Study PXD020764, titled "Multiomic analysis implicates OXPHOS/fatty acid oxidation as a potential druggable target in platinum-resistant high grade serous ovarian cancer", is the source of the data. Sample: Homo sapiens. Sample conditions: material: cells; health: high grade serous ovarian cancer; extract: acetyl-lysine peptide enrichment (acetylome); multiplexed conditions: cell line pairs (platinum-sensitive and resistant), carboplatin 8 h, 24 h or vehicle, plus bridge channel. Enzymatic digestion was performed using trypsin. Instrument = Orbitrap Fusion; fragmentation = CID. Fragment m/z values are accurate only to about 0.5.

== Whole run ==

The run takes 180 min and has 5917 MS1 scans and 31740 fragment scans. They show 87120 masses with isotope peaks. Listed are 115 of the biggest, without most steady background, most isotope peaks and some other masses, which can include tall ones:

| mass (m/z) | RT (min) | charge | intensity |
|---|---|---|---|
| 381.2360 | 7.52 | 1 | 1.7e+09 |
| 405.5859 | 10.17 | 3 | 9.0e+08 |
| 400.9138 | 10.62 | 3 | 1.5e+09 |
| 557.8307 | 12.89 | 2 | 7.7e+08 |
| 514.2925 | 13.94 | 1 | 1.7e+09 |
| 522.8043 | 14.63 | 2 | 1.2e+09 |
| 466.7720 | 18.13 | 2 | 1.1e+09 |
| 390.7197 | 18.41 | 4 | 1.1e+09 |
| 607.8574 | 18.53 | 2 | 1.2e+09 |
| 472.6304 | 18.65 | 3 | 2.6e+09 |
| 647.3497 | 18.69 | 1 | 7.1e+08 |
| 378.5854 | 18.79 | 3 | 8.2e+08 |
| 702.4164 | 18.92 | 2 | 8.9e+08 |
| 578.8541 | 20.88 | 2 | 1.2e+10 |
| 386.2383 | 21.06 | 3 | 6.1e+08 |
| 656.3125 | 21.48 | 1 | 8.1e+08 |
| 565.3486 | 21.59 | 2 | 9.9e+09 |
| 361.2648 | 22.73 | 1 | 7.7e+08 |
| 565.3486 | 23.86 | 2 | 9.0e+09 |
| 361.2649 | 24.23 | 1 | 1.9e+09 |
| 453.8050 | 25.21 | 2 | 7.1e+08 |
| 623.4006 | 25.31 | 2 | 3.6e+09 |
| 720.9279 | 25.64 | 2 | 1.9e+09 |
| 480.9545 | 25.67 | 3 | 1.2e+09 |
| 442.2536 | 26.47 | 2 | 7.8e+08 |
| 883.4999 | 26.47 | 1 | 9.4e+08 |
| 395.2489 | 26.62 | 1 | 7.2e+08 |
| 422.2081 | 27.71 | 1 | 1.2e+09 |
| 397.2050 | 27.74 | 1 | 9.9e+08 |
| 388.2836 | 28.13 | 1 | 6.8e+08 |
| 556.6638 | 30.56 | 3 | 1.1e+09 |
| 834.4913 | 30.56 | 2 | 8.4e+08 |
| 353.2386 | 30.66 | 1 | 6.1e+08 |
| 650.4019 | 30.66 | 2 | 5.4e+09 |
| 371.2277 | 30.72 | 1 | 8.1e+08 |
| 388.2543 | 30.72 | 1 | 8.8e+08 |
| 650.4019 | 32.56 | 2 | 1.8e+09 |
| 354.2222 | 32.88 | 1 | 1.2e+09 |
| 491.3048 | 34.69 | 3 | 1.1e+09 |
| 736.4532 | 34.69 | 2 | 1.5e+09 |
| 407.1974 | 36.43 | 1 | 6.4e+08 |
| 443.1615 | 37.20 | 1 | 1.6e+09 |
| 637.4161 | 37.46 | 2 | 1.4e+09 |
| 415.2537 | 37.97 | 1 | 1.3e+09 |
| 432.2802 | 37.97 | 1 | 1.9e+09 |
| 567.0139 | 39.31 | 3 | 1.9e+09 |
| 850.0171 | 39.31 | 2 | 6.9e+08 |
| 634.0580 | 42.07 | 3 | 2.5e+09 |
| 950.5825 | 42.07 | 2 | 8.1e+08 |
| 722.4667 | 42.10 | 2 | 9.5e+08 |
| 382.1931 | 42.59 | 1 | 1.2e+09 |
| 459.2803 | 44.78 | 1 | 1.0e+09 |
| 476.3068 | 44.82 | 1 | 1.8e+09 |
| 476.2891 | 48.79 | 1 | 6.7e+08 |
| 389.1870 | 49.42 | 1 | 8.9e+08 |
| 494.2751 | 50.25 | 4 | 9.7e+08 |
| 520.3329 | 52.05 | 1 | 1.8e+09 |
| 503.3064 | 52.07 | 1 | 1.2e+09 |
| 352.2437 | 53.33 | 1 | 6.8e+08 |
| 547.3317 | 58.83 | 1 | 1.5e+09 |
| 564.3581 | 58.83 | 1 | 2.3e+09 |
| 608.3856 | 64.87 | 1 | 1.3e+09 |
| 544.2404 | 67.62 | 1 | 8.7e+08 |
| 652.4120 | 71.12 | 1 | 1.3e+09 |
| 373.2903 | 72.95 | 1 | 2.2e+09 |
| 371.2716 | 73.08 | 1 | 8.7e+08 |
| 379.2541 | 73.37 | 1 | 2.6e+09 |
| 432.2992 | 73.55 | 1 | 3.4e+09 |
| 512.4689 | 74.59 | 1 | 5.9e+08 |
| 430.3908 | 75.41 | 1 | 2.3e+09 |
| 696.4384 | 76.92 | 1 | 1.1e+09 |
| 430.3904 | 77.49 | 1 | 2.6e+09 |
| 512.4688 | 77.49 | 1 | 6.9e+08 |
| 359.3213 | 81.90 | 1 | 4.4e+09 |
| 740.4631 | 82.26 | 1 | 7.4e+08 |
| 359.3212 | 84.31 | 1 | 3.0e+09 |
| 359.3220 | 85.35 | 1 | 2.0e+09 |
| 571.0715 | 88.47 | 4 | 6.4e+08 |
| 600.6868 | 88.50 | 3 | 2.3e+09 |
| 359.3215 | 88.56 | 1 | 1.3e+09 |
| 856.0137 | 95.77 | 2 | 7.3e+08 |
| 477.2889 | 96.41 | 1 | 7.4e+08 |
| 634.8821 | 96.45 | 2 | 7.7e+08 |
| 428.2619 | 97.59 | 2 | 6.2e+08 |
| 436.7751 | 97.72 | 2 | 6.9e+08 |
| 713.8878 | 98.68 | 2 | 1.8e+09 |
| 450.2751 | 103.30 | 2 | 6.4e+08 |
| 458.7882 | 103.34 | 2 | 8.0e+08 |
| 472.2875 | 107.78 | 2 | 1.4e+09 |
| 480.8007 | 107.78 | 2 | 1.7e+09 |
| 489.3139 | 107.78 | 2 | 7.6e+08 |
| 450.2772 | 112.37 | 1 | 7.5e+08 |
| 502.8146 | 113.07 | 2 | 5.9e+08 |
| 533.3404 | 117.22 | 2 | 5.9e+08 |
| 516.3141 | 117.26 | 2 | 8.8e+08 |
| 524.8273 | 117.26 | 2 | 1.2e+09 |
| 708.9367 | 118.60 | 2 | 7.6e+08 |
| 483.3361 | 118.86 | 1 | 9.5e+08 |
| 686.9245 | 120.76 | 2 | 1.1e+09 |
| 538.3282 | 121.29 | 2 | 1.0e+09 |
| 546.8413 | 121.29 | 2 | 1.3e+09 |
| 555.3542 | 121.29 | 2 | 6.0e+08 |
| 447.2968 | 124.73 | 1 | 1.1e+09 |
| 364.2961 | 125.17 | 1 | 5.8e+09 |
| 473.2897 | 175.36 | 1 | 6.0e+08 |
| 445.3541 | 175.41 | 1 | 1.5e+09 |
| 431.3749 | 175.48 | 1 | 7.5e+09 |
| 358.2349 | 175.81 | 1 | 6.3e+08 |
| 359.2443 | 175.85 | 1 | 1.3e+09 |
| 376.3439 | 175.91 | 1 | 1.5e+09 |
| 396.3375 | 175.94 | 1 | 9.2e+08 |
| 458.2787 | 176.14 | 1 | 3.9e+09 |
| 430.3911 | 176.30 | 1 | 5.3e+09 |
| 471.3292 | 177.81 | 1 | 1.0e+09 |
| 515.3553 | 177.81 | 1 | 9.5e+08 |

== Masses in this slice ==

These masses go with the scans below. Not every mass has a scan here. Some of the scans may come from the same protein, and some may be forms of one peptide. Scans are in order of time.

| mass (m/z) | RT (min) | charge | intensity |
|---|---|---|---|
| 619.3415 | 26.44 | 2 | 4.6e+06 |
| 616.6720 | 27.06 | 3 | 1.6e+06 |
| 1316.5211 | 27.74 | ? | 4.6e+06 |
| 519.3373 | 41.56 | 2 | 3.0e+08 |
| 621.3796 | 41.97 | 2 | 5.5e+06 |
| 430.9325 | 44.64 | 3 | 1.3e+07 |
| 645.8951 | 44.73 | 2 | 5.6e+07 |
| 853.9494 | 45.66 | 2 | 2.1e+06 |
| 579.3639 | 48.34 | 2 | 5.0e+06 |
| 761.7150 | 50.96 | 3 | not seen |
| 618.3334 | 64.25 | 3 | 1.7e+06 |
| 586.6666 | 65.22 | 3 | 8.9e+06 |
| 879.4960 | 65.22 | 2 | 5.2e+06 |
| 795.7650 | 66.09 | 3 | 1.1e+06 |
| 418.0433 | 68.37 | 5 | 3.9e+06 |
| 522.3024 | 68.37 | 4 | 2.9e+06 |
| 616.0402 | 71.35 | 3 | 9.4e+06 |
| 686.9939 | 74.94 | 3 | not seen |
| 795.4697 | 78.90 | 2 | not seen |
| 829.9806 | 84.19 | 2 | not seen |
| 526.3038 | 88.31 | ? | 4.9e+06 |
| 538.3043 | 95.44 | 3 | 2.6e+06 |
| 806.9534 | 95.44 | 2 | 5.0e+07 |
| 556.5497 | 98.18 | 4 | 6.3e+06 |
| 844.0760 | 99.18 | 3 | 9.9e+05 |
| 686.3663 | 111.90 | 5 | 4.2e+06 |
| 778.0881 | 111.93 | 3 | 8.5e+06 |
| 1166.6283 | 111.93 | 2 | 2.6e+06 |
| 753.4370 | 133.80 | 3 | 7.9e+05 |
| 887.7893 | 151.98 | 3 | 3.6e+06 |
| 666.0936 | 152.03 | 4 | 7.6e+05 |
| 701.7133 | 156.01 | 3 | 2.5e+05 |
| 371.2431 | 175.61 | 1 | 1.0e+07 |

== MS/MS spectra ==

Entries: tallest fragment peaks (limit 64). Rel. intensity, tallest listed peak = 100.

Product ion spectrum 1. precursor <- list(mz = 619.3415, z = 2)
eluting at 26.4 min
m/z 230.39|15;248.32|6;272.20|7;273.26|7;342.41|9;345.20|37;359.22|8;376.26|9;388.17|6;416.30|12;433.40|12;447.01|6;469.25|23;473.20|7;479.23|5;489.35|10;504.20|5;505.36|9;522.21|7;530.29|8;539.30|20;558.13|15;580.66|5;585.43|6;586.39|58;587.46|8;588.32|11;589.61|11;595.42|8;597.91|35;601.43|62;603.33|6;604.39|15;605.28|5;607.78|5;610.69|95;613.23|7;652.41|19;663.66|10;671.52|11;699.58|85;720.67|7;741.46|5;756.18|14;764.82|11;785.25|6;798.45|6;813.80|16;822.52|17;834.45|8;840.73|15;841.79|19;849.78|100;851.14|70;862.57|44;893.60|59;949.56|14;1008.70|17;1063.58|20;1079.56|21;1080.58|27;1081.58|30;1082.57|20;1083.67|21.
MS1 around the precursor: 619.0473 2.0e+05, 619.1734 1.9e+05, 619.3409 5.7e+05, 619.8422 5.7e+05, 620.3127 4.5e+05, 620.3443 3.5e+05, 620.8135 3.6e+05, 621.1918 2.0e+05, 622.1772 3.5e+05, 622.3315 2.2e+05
Plausible peptides:
#1 (tmt)-DAK(ac)LYSNR, 99%
Ions assigned:
272.20,y(2)-NH3+
345.20,b(1)+
359.22,y(3)-NH3+
376.26,y(3)+
388.17,a(2)+
416.30,b(2)+
522.21,y(4)-NH3+
539.30,y(4)+
586.39,b(3)+
587.46,b(3)+ iso1
610.69,precursor-H2O++
652.41,y(5)+
671.52,a(4)+
699.58,b(4)+
822.52,y(6)+
862.57,b(5)+
893.60,y(7)+
949.56,b(6)+
1063.58,b(7)+

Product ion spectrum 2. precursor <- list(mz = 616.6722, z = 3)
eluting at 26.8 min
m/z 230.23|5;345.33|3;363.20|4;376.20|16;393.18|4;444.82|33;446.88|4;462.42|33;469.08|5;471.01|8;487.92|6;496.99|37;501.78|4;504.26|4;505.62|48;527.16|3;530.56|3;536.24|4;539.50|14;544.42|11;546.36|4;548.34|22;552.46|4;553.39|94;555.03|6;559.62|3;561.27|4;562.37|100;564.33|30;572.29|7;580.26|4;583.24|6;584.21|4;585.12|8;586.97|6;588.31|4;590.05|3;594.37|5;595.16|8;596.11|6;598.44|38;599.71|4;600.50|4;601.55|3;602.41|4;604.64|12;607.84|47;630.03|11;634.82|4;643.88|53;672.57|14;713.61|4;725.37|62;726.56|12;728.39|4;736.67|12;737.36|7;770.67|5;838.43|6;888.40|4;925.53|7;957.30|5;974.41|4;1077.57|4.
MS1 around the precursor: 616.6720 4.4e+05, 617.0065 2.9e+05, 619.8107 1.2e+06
Plausible peptides:
#1 (tmt)-HNGTGGK(ac)SIYGEK(tmt), 99%
Ions assigned:
376.20,y(1)+
462.42,b(7)++
496.99,b(8)-H2O++
505.62,b(8)++
539.50,y(7)-H2O++
544.42,y(3)-H2O+
548.34,y(7)++
553.39,b(9)-H2O++
562.37,y(3)+
643.88,b(10)++
672.57,b(11)++
725.37,y(4)+
726.56,y(4)+ iso1
736.67,b(12)++
838.43,y(5)+
925.53,y(6)+

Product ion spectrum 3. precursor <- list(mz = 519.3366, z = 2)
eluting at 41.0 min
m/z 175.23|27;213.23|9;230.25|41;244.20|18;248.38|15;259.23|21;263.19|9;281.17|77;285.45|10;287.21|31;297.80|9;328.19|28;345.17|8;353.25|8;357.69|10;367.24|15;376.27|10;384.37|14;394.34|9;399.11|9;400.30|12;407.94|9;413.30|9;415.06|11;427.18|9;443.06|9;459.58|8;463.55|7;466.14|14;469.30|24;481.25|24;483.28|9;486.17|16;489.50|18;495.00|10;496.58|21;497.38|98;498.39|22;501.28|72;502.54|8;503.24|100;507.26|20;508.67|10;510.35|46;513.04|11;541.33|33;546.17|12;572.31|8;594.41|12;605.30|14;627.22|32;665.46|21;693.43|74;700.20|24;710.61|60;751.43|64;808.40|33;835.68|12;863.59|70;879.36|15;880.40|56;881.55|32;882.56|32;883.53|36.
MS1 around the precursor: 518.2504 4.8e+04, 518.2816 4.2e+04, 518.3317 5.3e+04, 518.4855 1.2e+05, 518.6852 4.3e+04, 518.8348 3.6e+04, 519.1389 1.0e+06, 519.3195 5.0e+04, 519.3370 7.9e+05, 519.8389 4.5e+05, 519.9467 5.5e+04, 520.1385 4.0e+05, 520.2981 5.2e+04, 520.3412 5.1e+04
Plausible peptides:
#1 (tmt)-GPLPVK(ac)R, 98%
Ions assigned:
175.23,y(1)+
259.23,a(1)+
287.21,b(1)+
328.19,y(2)-NH3+ or y(5)++
345.17,y(2)+
376.27,y(6)++
384.37,b(2)+
469.30,a(3)+
497.38,b(3)+
498.39,b(3)+ iso1
510.35,precursor-H2O++
541.33,y(4)+
594.41,b(4)+
665.46,a(5)+
693.43,b(5)+
751.43,y(6)+
863.59,b(6)+

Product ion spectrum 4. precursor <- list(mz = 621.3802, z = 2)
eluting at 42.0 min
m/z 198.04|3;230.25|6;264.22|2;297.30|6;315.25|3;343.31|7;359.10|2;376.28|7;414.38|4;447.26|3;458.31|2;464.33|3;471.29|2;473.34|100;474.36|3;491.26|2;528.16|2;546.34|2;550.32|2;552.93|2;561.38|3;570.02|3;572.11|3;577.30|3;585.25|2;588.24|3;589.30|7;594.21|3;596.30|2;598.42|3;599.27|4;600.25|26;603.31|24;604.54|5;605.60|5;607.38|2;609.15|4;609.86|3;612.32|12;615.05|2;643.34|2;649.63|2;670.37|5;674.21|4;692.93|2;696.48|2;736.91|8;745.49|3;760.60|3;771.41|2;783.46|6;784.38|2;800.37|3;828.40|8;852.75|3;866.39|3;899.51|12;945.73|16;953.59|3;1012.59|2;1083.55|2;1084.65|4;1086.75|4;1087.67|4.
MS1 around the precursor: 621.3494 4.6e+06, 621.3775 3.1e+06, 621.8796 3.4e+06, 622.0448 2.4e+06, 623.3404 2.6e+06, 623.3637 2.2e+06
Plausible peptides:
#1 (tmt)-LAGGAAIK(ac)GGR, 90%
Ions assigned:
315.25,a(1)+
343.31,b(1)+
414.38,b(2)+
471.29,b(3)+
599.27,b(5)+
612.32,precursor-H2O++
643.34,y(6)+
670.37,b(6)+
771.41,y(8)+
783.46,b(7)+
784.38,b(7)+ iso1
828.40,y(9)+
899.51,y(10)+
953.59,b(8)+

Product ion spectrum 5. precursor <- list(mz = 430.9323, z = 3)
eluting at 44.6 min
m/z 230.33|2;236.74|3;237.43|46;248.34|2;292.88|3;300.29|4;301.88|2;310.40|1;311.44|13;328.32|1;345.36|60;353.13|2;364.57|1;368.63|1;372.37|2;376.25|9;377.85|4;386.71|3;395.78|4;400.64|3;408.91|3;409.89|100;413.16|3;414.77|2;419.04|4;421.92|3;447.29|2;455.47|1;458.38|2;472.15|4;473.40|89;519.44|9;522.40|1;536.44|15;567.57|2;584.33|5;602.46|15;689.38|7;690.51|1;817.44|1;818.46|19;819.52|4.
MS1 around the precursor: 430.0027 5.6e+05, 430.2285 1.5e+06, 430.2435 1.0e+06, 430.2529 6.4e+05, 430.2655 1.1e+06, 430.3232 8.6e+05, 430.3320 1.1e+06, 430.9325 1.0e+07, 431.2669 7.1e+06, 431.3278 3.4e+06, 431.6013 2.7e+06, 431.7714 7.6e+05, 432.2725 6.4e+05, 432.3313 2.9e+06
Plausible peptides:
#1 (tmt)-AAFK(ac)EPK(tmt), 99%
Ions assigned:
237.43,y(2)++
345.36,b(4)++
372.37,b(2)+
376.25,y(1)+
386.71,y(4)++
409.89,b(5)++
473.40,y(2)+
519.44,b(3)+
584.33,y(3)-H2O+
602.46,y(3)+
689.38,b(4)+
690.51,b(4)+ iso1
818.46,b(5)+
819.52,b(5)+ iso1

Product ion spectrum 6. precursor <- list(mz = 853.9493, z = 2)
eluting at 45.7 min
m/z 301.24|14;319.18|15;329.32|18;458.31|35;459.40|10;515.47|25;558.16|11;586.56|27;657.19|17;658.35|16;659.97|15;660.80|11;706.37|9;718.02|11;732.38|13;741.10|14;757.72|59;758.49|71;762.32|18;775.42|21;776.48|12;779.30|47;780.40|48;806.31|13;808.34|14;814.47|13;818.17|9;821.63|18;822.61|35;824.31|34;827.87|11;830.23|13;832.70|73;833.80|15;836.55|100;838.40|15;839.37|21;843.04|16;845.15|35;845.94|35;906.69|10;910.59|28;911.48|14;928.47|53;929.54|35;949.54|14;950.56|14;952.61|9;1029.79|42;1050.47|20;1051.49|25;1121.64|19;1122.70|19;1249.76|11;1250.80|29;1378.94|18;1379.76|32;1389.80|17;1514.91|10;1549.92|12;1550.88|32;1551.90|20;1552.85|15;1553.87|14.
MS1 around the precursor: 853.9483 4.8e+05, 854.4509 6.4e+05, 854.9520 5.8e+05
Plausible peptides:
#1 (tmt)-VEQATK(ac)PSFESGR, 99%
Ions assigned:
301.24,a(1)+
319.18,y(3)+
329.32,b(1)+
458.31,b(2)+
459.40,b(2)+ iso1
558.16,a(3)+
586.56,b(3)+
657.19,b(4)+
758.49,b(5)+
762.32,y(7)-NH3+
779.30,y(7)+
845.15,precursor-H2O++
910.59,b(6)-H2O+
928.47,b(6)+
929.54,b(6)+ iso1
949.54,y(8)+
1050.47,y(9)+
1121.64,y(10)+
1249.76,y(11)+

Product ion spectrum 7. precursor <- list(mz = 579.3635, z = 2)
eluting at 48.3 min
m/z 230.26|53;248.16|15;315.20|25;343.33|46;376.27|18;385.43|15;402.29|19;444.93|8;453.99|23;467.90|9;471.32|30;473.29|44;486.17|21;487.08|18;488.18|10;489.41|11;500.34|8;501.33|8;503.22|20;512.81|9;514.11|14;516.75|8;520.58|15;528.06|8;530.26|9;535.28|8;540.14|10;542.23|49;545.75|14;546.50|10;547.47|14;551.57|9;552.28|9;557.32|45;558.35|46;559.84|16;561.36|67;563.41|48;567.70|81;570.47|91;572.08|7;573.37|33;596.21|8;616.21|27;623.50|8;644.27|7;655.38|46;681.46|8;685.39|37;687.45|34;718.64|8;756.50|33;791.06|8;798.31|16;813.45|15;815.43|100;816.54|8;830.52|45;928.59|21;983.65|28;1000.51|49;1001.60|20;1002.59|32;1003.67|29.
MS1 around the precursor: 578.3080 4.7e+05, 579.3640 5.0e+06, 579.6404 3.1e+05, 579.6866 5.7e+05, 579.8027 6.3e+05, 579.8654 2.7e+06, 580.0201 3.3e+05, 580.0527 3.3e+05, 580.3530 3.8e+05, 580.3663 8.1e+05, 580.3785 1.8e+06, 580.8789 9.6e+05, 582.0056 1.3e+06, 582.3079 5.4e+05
Plausible peptides:
#1 (tmt)-IQAITGK(ac)R, 99%
Ions assigned:
315.20,a(1)+
343.33,b(1)+
402.29,y(3)+
471.32,b(2)+
503.22,y(4)+
542.23,b(3)+
570.47,precursor-H2O++
655.38,b(4)+
687.45,y(6)+
756.50,b(5)+
813.45,b(6)+
815.43,y(7)+
816.54,y(7)+ iso1
983.65,b(7)+

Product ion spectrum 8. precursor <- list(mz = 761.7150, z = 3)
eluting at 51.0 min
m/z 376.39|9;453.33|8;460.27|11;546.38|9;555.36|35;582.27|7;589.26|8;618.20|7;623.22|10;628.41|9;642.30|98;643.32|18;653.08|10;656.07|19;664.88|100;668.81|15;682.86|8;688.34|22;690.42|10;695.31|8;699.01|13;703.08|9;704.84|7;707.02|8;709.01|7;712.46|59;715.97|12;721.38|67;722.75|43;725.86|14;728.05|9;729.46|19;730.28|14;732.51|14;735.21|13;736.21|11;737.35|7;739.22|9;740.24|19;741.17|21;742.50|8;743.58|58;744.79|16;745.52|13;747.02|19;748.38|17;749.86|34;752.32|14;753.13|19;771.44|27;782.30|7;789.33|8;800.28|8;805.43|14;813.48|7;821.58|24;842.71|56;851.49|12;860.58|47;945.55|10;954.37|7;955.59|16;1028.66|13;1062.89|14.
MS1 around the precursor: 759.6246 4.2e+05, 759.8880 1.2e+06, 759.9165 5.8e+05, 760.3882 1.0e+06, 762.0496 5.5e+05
Plausible peptides:
#1 (tmt)-ETEVGDPAGNELAEPEAK(ac)R, 99%
Ions assigned:
460.27,b(2)+
589.26,b(3)+
628.41,y(11)++
642.30,y(5)+
643.32,y(5)+ iso1
664.88,b(11)++
688.34,b(4)+
712.46,y(13)++
721.38,b(12)++
745.52,b(5)+
771.44,y(6)+
821.58,b(14)++
842.71,y(7)+
860.58,b(6)+
955.59,y(8)+
1028.66,b(8)+

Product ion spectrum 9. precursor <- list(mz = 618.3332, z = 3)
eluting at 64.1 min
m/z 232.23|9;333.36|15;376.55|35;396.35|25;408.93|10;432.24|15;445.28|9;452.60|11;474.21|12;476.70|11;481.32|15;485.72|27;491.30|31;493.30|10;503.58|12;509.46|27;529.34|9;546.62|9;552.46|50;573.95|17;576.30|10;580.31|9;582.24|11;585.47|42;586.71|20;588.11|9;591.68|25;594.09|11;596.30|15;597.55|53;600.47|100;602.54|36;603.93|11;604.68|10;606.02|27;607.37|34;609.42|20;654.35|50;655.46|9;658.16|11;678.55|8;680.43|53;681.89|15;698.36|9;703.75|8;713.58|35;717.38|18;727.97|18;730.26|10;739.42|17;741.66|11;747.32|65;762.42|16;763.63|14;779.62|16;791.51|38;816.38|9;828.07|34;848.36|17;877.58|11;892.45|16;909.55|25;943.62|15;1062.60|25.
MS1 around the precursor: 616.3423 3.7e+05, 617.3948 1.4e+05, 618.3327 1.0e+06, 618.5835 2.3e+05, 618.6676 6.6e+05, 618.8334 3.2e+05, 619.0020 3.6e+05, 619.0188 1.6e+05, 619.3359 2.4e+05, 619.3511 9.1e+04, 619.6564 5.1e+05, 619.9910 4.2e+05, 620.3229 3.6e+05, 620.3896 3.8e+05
Plausible peptides:
#1 (tmt)-DFDTALK(ac)HYDK(tmt), 99%
Ions assigned:
396.35,y(4)++
481.32,y(5)++
491.30,y(2)+
600.47,b(8)++
607.37,b(3)+
654.35,y(3)+
655.46,y(3)+ iso1
680.43,a(4)+
739.42,b(10)++
791.51,y(4)+
892.45,b(6)+
1062.60,b(7)+

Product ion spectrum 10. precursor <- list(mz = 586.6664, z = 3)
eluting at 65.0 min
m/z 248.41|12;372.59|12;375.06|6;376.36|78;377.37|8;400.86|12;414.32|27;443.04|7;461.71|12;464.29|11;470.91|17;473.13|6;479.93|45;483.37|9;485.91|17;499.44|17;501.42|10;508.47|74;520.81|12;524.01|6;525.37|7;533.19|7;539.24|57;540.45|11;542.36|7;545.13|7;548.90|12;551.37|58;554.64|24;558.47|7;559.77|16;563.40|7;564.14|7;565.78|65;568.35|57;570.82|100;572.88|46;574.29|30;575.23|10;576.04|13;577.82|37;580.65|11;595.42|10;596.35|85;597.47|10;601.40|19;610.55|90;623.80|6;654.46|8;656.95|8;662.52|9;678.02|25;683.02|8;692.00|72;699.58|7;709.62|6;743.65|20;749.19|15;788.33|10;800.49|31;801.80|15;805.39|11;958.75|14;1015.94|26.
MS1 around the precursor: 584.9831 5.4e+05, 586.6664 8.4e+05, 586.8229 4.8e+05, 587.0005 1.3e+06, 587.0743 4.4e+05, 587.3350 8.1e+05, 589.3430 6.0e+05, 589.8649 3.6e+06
Plausible peptides:
#1 (tmt)-ALSTGEK(ac)GFGYK(tmt), 99%
Ions assigned:
376.36,y(1)+
377.37,y(1)+ iso1
400.86,y(5)++
414.32,b(2)+
470.91,b(7)-H2O++
479.93,b(7)++
483.37,b(3)-H2O+
485.91,y(6)++
499.44,b(8)-H2O++
501.42,b(3)+
508.47,b(8)++
539.24,y(2)+
572.88,b(9)-H2O++
580.65,precursor-H2O+++
596.35,y(3)+
597.47,y(3)+ iso1
601.40,b(10)-H2O++
610.55,b(10)++
683.02,b(11)-H2O++
692.00,b(11)++
788.33,b(6)+
800.49,y(5)+

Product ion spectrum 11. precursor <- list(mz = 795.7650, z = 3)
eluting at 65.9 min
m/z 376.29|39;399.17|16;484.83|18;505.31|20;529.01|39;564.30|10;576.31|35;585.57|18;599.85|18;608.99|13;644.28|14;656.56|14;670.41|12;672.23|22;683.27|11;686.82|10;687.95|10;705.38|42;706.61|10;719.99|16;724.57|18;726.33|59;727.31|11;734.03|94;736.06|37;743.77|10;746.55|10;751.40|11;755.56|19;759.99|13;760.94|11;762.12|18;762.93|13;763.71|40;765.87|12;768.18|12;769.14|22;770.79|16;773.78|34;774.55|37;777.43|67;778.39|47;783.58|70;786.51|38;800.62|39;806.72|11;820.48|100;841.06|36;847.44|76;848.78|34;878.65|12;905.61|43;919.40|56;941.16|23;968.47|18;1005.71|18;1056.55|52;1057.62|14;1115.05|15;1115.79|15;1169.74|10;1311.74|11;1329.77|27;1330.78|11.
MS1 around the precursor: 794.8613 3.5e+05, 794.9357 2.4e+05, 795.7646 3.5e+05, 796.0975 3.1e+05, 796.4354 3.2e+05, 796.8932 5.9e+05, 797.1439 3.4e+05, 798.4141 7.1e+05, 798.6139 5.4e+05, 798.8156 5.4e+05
Plausible peptides:
#1 (tmt)-ANSK(ac)QPAFTIHVDEAEK(tmt), 99%
Ions assigned:
376.29,y(1)+
484.83,b(7)++
505.31,y(2)+
576.31,y(3)+
585.57,y(8)++
599.85,b(9)-H2O++
608.99,b(9)++
656.56,b(10)-H2O++
705.38,y(4)+
734.03,b(11)++
774.55,b(12)-H2O++
783.58,b(12)++
820.48,y(5)+
841.06,b(13)++
905.61,b(14)++
919.40,y(6)+
941.16,b(15)++
968.47,b(7)+
1005.71,b(16)++
1056.55,y(7)+
1057.62,y(7)+ iso1
1169.74,y(8)+
1311.74,b(10)-H2O+
1329.77,b(10)+
1330.78,b(10)+ iso1

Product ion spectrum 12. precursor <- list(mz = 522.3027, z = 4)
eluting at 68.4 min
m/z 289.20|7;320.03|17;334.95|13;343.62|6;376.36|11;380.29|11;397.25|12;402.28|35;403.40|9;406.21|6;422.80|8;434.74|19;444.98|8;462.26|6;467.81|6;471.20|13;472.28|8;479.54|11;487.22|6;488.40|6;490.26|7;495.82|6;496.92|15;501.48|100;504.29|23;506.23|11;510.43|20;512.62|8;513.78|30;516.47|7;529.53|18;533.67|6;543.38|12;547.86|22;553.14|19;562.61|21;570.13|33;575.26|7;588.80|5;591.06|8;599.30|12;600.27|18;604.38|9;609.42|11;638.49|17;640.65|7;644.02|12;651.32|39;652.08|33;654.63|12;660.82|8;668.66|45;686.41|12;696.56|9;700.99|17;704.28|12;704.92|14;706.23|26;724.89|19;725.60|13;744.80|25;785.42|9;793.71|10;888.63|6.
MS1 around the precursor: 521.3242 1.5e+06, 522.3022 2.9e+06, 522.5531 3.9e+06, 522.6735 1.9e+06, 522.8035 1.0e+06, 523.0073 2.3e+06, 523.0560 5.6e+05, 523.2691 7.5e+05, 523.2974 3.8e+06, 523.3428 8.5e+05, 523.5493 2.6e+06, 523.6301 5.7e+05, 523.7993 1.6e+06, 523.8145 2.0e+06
Plausible peptides:
#1 (tmt)-LGAQSVYHLHIHVLGGR, 99%
Ions assigned:
289.20,y(3)+
402.28,y(4)+
403.40,y(4)+ iso1
444.98,y(8)++
467.81,y(12)+++
471.20,b(3)+
501.48,y(5)+ or y(9)++
543.38,b(8)++
570.13,y(10)++
599.30,b(4)+
600.27,b(9)++ or b(14)+++
638.49,y(6)+
651.32,y(11)++
668.66,b(10)++
686.41,b(5)+
700.99,y(12)++
724.89,b(11)++
744.80,y(13)++
785.42,b(6)+
793.71,b(12)++
888.63,y(8)+

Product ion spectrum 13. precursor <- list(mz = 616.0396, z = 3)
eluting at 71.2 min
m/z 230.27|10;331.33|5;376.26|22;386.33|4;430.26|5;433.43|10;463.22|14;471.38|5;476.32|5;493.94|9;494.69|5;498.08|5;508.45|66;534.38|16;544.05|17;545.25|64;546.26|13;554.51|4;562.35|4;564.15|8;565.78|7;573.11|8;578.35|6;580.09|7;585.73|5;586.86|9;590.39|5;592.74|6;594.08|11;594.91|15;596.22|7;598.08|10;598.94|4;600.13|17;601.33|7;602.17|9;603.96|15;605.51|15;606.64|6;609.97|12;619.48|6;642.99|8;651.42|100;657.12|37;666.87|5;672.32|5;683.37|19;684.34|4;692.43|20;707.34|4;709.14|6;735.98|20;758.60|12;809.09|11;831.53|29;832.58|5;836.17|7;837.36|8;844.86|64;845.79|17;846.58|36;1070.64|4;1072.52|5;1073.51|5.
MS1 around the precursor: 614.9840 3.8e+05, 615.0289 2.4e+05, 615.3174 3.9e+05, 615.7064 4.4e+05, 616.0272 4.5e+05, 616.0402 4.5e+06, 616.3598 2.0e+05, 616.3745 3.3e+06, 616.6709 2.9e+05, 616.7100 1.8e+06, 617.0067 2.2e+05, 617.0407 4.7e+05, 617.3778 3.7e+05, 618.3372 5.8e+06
Plausible peptides:
#1 (tmt)-TVDLK(tmt)PDWGK(tmt), 99%
Ions assigned:
331.33,b(1)+
376.26,y(1)+
430.26,b(2)+
433.43,y(2)+
508.45,b(5)++
545.25,b(3)+
546.26,b(3)+ iso1
594.91,y(6)++
605.51,b(7)-H2O++
619.48,y(3)+
651.42,y(7)++
707.34,b(8)++
709.14,y(8)++
735.98,b(9)++
758.60,y(9)++
831.53,y(5)+
832.58,y(5)+ iso1

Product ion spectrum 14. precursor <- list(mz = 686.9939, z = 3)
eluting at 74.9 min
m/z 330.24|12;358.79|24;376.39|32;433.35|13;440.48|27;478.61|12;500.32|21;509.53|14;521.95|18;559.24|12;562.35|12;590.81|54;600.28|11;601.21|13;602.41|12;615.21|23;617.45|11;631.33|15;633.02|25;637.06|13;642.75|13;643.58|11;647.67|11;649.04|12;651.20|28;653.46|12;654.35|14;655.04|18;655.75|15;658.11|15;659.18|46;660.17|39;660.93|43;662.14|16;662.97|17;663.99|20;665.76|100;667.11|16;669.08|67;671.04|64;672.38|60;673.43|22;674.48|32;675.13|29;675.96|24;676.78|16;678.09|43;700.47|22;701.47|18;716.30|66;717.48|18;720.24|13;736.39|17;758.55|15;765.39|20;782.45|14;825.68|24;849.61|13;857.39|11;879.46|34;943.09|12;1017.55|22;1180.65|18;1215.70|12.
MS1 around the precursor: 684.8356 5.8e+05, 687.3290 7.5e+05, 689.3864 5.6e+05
Plausible peptides:
#1 (tmt)-WQGETWYYGPC(cam)GK(ac)R, 99%
Ions assigned:
330.24,y(5)++
358.79,y(6)++
440.48,y(7)++
521.95,y(8)++
562.35,y(4)+
590.81,b(7)++
601.21,b(3)+
615.21,y(9)++
659.18,y(5)+
665.76,y(10)++
672.38,b(8)++
716.30,y(6)+
717.48,y(6)+ iso1
758.55,y(12)++
879.46,y(7)+
943.09,b(13)++
1017.55,b(6)+
1180.65,b(7)+

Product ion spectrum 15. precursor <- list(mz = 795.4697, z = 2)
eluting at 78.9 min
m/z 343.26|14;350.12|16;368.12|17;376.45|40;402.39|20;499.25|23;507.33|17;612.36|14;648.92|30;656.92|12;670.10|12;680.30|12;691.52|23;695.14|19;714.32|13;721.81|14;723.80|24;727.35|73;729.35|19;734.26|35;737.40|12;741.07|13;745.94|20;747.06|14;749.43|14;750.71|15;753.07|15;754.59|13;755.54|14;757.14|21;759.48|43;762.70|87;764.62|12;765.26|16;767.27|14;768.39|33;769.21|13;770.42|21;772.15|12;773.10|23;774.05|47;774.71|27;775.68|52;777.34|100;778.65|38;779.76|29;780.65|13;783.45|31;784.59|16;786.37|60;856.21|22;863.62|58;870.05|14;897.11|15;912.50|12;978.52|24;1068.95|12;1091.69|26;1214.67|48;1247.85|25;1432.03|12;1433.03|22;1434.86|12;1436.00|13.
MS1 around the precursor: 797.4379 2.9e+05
Plausible peptides:
#1 (tmt)-IGVLDEGK(ac)MK(tmt), 99%
Ions assigned:
343.26,b(1)+
376.45,y(1)+
499.25,b(3)+
507.33,y(2)+
612.36,b(4)+
727.35,b(5)+
734.26,y(4)+
786.37,precursor-H2O++
863.62,y(5)+
978.52,y(6)+
1091.69,y(7)+
1214.67,b(9)+
1247.85,y(9)+

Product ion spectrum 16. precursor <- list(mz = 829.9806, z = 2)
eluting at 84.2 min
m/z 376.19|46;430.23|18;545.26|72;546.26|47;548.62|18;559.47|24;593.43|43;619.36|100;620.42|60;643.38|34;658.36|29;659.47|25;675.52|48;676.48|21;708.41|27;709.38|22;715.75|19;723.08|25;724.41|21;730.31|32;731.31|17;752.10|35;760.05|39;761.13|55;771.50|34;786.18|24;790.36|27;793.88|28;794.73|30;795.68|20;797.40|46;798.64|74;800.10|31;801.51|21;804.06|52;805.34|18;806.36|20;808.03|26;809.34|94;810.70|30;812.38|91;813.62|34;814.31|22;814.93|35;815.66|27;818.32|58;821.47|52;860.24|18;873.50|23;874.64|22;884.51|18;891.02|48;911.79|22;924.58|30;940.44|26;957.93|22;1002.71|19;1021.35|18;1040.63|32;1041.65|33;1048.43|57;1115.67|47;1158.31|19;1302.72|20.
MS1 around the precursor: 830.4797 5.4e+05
Compared with scan 13, the neutral mass is about 187.15 Da lighter. Shared peaks include that scan's b(2)+, b(3)+, y(1)+ and y(3)+.
Plausible peptides:
#1 (tmt)-TVDLK(ac)PDWGK(tmt), 95%
Ions assigned:
376.19,y(1)+
430.23,b(2)+
545.26,b(3)+
619.36,y(3)+
658.36,b(4)+
814.31,y(5)-NH3+
1040.63,b(7)+

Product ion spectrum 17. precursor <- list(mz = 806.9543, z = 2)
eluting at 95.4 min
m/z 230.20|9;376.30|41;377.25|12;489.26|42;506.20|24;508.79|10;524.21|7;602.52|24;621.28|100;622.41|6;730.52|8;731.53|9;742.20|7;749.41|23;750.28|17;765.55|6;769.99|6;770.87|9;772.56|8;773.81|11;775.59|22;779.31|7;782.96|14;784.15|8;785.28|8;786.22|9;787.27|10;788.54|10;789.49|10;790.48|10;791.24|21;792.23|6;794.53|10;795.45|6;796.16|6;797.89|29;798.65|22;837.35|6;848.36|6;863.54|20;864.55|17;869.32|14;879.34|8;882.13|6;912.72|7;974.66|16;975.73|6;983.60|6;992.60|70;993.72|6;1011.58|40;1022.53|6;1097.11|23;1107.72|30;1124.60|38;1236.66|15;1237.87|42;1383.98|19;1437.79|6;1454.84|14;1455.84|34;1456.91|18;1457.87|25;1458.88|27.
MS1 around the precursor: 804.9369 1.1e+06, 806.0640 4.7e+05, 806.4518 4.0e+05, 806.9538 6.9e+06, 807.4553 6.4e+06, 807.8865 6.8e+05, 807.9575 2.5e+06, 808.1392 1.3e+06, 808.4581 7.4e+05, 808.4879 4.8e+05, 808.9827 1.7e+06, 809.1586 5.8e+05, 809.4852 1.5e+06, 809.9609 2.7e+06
Plausible peptides:
#1 (tmt)-FEDENFILK(tmt), 99%
Ions assigned:
376.30,y(1)+
489.26,y(2)+
506.20,b(2)+
602.52,y(3)+
621.28,b(3)+
622.41,b(3)+ iso1
731.53,y(4)-H2O+
749.41,y(4)+
797.89,precursor-H2O++
863.54,y(5)+
974.66,y(6)-H2O+
975.73,y(6)-H2O+ iso1
983.60,a(6)+
992.60,y(6)+
993.72,y(6)+ iso1
1011.58,b(6)+
1107.72,y(7)+
1124.60,b(7)+
1236.66,y(8)+
1237.87,b(8)+

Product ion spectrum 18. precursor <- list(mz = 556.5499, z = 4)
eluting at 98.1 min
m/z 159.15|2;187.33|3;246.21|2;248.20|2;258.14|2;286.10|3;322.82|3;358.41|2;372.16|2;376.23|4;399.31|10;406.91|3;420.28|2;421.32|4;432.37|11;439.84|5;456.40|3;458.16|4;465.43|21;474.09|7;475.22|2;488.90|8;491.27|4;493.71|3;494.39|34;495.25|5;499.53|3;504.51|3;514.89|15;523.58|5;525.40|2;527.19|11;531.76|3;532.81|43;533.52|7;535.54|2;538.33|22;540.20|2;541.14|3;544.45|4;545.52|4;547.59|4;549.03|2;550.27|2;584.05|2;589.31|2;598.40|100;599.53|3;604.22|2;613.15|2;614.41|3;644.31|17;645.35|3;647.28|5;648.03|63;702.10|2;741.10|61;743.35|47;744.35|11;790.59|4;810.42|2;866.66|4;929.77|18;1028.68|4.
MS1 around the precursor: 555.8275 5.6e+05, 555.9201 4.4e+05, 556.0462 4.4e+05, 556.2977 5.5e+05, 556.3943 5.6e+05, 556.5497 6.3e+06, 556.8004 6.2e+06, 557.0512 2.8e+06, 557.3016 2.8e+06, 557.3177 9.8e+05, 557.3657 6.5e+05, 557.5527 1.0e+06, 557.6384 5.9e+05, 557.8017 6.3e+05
Plausible peptides:
#1 (tmt)-EVWVWVMGEHHLDK(tmt), 99%
Ions assigned:
246.21,y(2)++
376.23,y(1)+
399.31,y(8)+++
432.37,y(9)+++
439.84,y(5)++
458.16,b(2)+
465.43,b(5)++
491.27,y(2)+
494.39,y(10)+++
514.89,b(6)++
532.81,y(7)++
598.40,y(8)++
604.22,y(3)+
644.31,b(3)+
645.35,b(3)+ iso1
648.03,y(9)++
741.10,y(10)++
743.35,b(4)+
744.35,b(4)+ iso1
790.59,y(11)++
810.42,b(11)++
1028.68,b(6)+

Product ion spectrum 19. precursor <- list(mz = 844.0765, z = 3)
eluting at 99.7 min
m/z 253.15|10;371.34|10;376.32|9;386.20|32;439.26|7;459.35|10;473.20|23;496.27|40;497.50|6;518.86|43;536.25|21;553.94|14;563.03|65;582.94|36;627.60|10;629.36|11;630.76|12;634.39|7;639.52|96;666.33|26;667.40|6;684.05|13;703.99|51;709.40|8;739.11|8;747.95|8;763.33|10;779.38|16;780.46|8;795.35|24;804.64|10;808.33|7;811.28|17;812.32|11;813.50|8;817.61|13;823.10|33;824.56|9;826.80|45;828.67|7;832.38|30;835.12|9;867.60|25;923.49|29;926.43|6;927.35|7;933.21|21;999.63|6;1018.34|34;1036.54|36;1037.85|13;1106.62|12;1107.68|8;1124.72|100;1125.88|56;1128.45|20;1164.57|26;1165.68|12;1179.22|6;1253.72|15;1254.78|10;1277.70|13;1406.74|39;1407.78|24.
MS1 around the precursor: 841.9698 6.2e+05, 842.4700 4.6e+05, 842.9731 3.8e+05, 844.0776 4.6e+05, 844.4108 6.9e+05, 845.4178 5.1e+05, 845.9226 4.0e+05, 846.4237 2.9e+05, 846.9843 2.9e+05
Plausible peptides:
#1 (tmt)-DC(cam)EEC(cam)IQLEPTFIK(ac)GYTR, 99%
Ions assigned:
439.26,y(3)+
496.27,y(4)+
518.86,b(6)++
553.94,y(9)-H2O++
563.03,y(9)++
582.94,b(7)++
627.60,y(10)++
634.39,b(3)+
639.52,b(8)++
666.33,y(5)+
667.40,y(5)+ iso1
684.05,y(11)++
703.99,b(9)++
739.11,y(12)-H2O++
747.95,y(12)++
763.33,b(4)+
804.64,y(13)++
867.60,b(12)-H2O++
923.49,b(5)+
933.21,b(13)++
1018.34,b(14)++
1036.54,b(6)+
1124.72,y(9)+
1125.88,y(9)+ iso1
1128.45,b(16)++
1164.57,b(7)+
1165.68,b(7)+ iso1
1253.72,y(10)+
1254.78,y(10)+ iso1
1277.70,b(8)+
1406.74,b(9)+
1407.78,b(9)+ iso1

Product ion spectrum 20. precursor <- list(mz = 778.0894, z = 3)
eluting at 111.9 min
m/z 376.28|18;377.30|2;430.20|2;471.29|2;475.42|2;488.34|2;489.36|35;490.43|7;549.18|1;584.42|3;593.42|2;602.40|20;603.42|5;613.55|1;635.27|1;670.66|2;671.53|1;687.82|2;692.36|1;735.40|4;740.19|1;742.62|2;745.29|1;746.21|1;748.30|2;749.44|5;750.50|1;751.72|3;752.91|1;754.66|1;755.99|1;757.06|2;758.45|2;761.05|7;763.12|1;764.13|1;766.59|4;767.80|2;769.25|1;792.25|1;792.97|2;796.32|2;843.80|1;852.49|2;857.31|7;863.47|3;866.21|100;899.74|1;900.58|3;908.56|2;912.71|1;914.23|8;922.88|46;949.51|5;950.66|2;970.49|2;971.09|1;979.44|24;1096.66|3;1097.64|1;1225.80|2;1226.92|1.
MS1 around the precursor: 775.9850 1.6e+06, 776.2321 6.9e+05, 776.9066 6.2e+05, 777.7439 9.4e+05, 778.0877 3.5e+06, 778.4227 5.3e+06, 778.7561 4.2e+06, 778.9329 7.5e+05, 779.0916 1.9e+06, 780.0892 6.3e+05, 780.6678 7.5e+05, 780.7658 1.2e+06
Against scan 17, this peptide measures about 719.35 Da heavier. Recurring here: scan 17's y(1)+, y(2)+, y(3)+, y(4)+ and y(5)+. Shifted by that mass: that scan's b(2)+ to 1225.80 (b(8)+ here).
Plausible peptides:
#1 (tmt)-SIYGEK(ac)FEDENFILK(tmt), 99%
Ions assigned:
376.28,y(1)+
377.30,y(1)+ iso1
475.42,b(6)++
489.36,y(2)+
490.43,y(2)+ iso1
584.42,y(3)-H2O+
602.40,y(3)+
603.42,y(3)+ iso1
735.40,b(10)++
749.44,y(4)+
750.50,y(4)+ iso1
863.47,y(5)+
866.21,b(12)++
922.88,b(13)++
949.51,b(6)+
950.66,b(6)+ iso1
979.44,b(14)++
1096.66,b(7)+
1097.64,b(7)+ iso1
1225.80,b(8)+
1226.92,b(8)+ iso1

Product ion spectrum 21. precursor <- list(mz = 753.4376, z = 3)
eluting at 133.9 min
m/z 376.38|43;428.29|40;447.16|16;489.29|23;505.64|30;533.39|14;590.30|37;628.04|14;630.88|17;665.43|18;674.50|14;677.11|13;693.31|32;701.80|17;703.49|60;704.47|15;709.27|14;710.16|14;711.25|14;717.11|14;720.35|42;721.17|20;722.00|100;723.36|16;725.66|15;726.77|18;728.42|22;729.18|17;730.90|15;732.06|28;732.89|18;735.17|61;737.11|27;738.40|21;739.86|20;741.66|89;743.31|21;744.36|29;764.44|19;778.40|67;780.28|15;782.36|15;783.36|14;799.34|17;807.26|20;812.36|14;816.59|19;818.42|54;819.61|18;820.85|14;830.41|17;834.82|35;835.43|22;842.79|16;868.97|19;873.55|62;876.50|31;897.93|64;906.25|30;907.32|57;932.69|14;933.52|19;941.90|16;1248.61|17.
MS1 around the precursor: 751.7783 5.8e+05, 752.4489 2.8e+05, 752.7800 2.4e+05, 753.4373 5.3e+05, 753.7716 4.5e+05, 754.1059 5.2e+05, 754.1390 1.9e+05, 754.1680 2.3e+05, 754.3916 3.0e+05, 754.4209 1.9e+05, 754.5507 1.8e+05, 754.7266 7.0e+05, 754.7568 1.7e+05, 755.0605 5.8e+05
Plausible peptides:
#1 (tmt)-TSDTIAPWFHGILTLK(tmt), 99%
Ions assigned:
376.38,y(1)+
489.29,y(2)+
533.39,b(3)+
590.30,y(3)+
693.31,b(10)++
703.49,y(4)+
704.47,y(4)+ iso1
722.00,b(11)++
778.40,b(12)++
816.59,y(5)+
818.42,b(6)+
819.61,b(6)+ iso1
834.82,b(13)++
873.55,y(6)+
876.50,b(14)-H2O++
941.90,b(15)++
1248.61,b(9)+

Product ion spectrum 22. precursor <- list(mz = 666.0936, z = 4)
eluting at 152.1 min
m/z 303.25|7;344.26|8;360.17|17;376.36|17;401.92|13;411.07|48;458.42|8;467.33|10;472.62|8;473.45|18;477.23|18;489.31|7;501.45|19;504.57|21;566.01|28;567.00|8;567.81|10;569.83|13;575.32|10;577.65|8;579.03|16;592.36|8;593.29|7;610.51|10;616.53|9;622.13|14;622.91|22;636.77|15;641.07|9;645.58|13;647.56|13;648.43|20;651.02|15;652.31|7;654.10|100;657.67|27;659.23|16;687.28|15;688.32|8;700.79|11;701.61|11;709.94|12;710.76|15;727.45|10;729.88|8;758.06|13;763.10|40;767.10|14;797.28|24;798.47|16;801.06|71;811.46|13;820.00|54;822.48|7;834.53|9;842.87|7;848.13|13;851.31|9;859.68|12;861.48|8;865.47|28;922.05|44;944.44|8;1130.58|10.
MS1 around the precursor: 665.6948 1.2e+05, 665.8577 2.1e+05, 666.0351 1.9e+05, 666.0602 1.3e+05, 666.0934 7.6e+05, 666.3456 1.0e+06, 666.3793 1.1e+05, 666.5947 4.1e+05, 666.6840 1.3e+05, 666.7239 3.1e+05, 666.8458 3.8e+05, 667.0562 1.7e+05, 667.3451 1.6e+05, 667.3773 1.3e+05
Plausible peptides:
#1 (tmt)-EYFGAFGEIENIELPMDTK(tmt), 99%
Ions assigned:
376.36,y(1)+
411.07,y(5)++
467.33,y(6)++
477.23,y(2)+
592.36,y(3)+
622.13,b(9)++
645.58,y(9)++
652.31,b(3)-NH3+
709.94,y(10)++
797.28,b(5)+
798.47,b(5)+ iso1
859.68,y(13)++
944.44,b(6)+
1130.58,b(8)+

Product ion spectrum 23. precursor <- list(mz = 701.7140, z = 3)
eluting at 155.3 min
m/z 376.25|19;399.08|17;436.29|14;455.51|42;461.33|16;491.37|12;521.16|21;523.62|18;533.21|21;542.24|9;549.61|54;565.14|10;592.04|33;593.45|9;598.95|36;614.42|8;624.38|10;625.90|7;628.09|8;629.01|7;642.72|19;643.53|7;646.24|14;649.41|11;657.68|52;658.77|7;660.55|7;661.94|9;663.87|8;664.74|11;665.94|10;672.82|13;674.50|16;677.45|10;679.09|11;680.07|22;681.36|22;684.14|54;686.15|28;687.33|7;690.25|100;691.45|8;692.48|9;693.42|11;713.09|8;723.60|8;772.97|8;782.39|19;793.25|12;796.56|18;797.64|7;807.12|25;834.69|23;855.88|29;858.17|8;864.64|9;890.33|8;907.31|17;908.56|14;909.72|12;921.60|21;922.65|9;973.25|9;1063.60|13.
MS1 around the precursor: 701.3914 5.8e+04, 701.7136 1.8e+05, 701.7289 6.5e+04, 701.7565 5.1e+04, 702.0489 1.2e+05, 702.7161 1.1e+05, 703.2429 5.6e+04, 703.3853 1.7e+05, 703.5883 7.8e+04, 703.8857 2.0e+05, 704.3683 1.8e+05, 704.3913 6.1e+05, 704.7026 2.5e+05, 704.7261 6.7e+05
Plausible peptides:
#1 (tmt)-GVLIALLMGVNNNETC(cam)R, 90%
Ions assigned:
436.29,y(3)+
455.51,b(7)++
521.16,b(8)++
549.61,b(9)++
565.14,y(4)+
598.95,b(10)++
679.09,y(5)+
713.09,b(12)++
793.25,y(6)+
796.56,b(6)+
797.64,b(6)+ iso1
834.69,b(14)++
890.33,y(7)-NH3+
907.31,y(7)+
1063.60,y(9)+

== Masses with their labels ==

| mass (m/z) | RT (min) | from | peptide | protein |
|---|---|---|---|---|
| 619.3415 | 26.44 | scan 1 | (tmt)-DAK(ac)LYSNR | STIP1 |
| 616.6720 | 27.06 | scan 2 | (tmt)-HNGTGGK(ac)SIYGEK(tmt) | PPIA |
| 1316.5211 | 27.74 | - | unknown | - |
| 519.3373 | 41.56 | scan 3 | (tmt)-GPLPVK(ac)R | RBMX (or a close relative) |
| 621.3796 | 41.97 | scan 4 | (tmt)-LAGGAAIK(ac)GGR | HNRNPDL |
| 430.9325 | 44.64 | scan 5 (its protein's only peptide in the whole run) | (tmt)-AAFK(ac)EPK(tmt) | MLLT1 (rests on one peptide) |
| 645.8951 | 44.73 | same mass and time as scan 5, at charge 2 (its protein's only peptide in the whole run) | (tmt)-AAFK(ac)EPK(tmt) | MLLT1 (rests on one peptide) |
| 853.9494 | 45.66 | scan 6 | (tmt)-VEQATK(ac)PSFESGR | RBMX |
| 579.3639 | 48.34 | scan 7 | (tmt)-IQAITGK(ac)R | BAZ2A |
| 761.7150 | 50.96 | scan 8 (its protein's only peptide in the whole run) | (tmt)-ETEVGDPAGNELAEPEAK(ac)R | DUS3L (rests on one peptide) |
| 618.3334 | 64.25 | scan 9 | (tmt)-DFDTALK(ac)HYDK(tmt) | STIP1 |
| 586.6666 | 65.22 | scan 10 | (tmt)-ALSTGEK(ac)GFGYK(tmt) | PPIA |
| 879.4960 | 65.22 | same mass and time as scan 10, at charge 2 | (tmt)-ALSTGEK(ac)GFGYK(tmt) | PPIA |
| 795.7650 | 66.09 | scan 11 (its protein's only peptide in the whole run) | (tmt)-ANSK(ac)QPAFTIHVDEAEK(tmt) | CCNA2 (rests on one peptide) |
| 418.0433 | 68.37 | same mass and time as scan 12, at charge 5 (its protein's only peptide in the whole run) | (tmt)-LGAQSVYHLHIHVLGGR | HINT2 (rests on one peptide) |
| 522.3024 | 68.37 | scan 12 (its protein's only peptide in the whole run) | (tmt)-LGAQSVYHLHIHVLGGR | HINT2 (rests on one peptide) |
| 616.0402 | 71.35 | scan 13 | (tmt)-TVDLK(tmt)PDWGK(tmt) | STIP1 |
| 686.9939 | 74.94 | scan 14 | (tmt)-WQGETWYYGPC(cam)GK(ac)R | BAZ2A |
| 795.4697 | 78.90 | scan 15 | (tmt)-IGVLDEGK(ac)MK(tmt) | RPS9 |
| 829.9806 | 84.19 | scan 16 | (tmt)-TVDLK(ac)PDWGK(tmt) | STIP1 |
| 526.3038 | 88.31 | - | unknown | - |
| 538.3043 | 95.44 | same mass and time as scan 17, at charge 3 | (tmt)-FEDENFILK(tmt) | PPIA |
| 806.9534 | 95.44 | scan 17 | (tmt)-FEDENFILK(tmt) | PPIA |
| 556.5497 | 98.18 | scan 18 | (tmt)-EVWVWVMGEHHLDK(tmt) | SH2D4A |
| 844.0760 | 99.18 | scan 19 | (tmt)-DC(cam)EEC(cam)IQLEPTFIK(ac)GYTR | STIP1 |
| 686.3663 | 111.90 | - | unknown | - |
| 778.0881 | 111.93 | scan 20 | (tmt)-SIYGEK(ac)FEDENFILK(tmt) | PPIA |
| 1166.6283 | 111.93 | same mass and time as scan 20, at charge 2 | (tmt)-SIYGEK(ac)FEDENFILK(tmt) | PPIA |
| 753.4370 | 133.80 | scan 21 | (tmt)-TSDTIAPWFHGILTLK(tmt) | SH2D4A |
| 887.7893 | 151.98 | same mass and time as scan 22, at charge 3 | (tmt)-EYFGAFGEIENIELPMDTK(tmt) | HNRNPDL |
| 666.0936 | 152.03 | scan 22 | (tmt)-EYFGAFGEIENIELPMDTK(tmt) | HNRNPDL |
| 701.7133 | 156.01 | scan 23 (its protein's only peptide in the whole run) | (tmt)-GVLIALLMGVNNNETC(cam)R | BAG5 (rests on one peptide) |
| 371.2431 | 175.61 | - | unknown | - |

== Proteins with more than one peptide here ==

- Scans 1, 9, 13, 16 and 19: 4 peptides of Stress-induced-phosphoprotein 1 (STIP1, P31948). These scans cover residues 64-73, 240-250, 393-400 and 416-433 of its 543 residues.
- Scans 2, 10, 17 and 20: 4 peptides of Peptidyl-prolyl cis-trans isomerase A (PPIA, P62937). These scans cover residues 38-49 and 70-91 of its 165 residues.
- Scans 3 and 6: 2 peptides of RNA-binding motif protein, X chromosome (RBMX, P38159). These scans cover residues 81-93 and 145-151 of its 391 residues. 1 of the peptides could also come from a close relative.
- Scans 4 and 22: 2 peptides of Heterogeneous nuclear ribonucleoprotein D-like (HNRNPDL, O14979). These scans cover residues 69-79 and 251-269 of its 420 residues.
- Scans 7 and 14: 2 peptides of Bromodomain adjacent to zinc finger domain protein 2A (BAZ2A, Q9UIF9). These scans cover residues 573-586 and 645-652 of its 1905 residues.
- Scans 18 and 21: 2 peptides of SH2 domain-containing protein 4A (SH2D4A, Q9H788). These scans cover residues 75-88 and 340-355 of its 454 residues.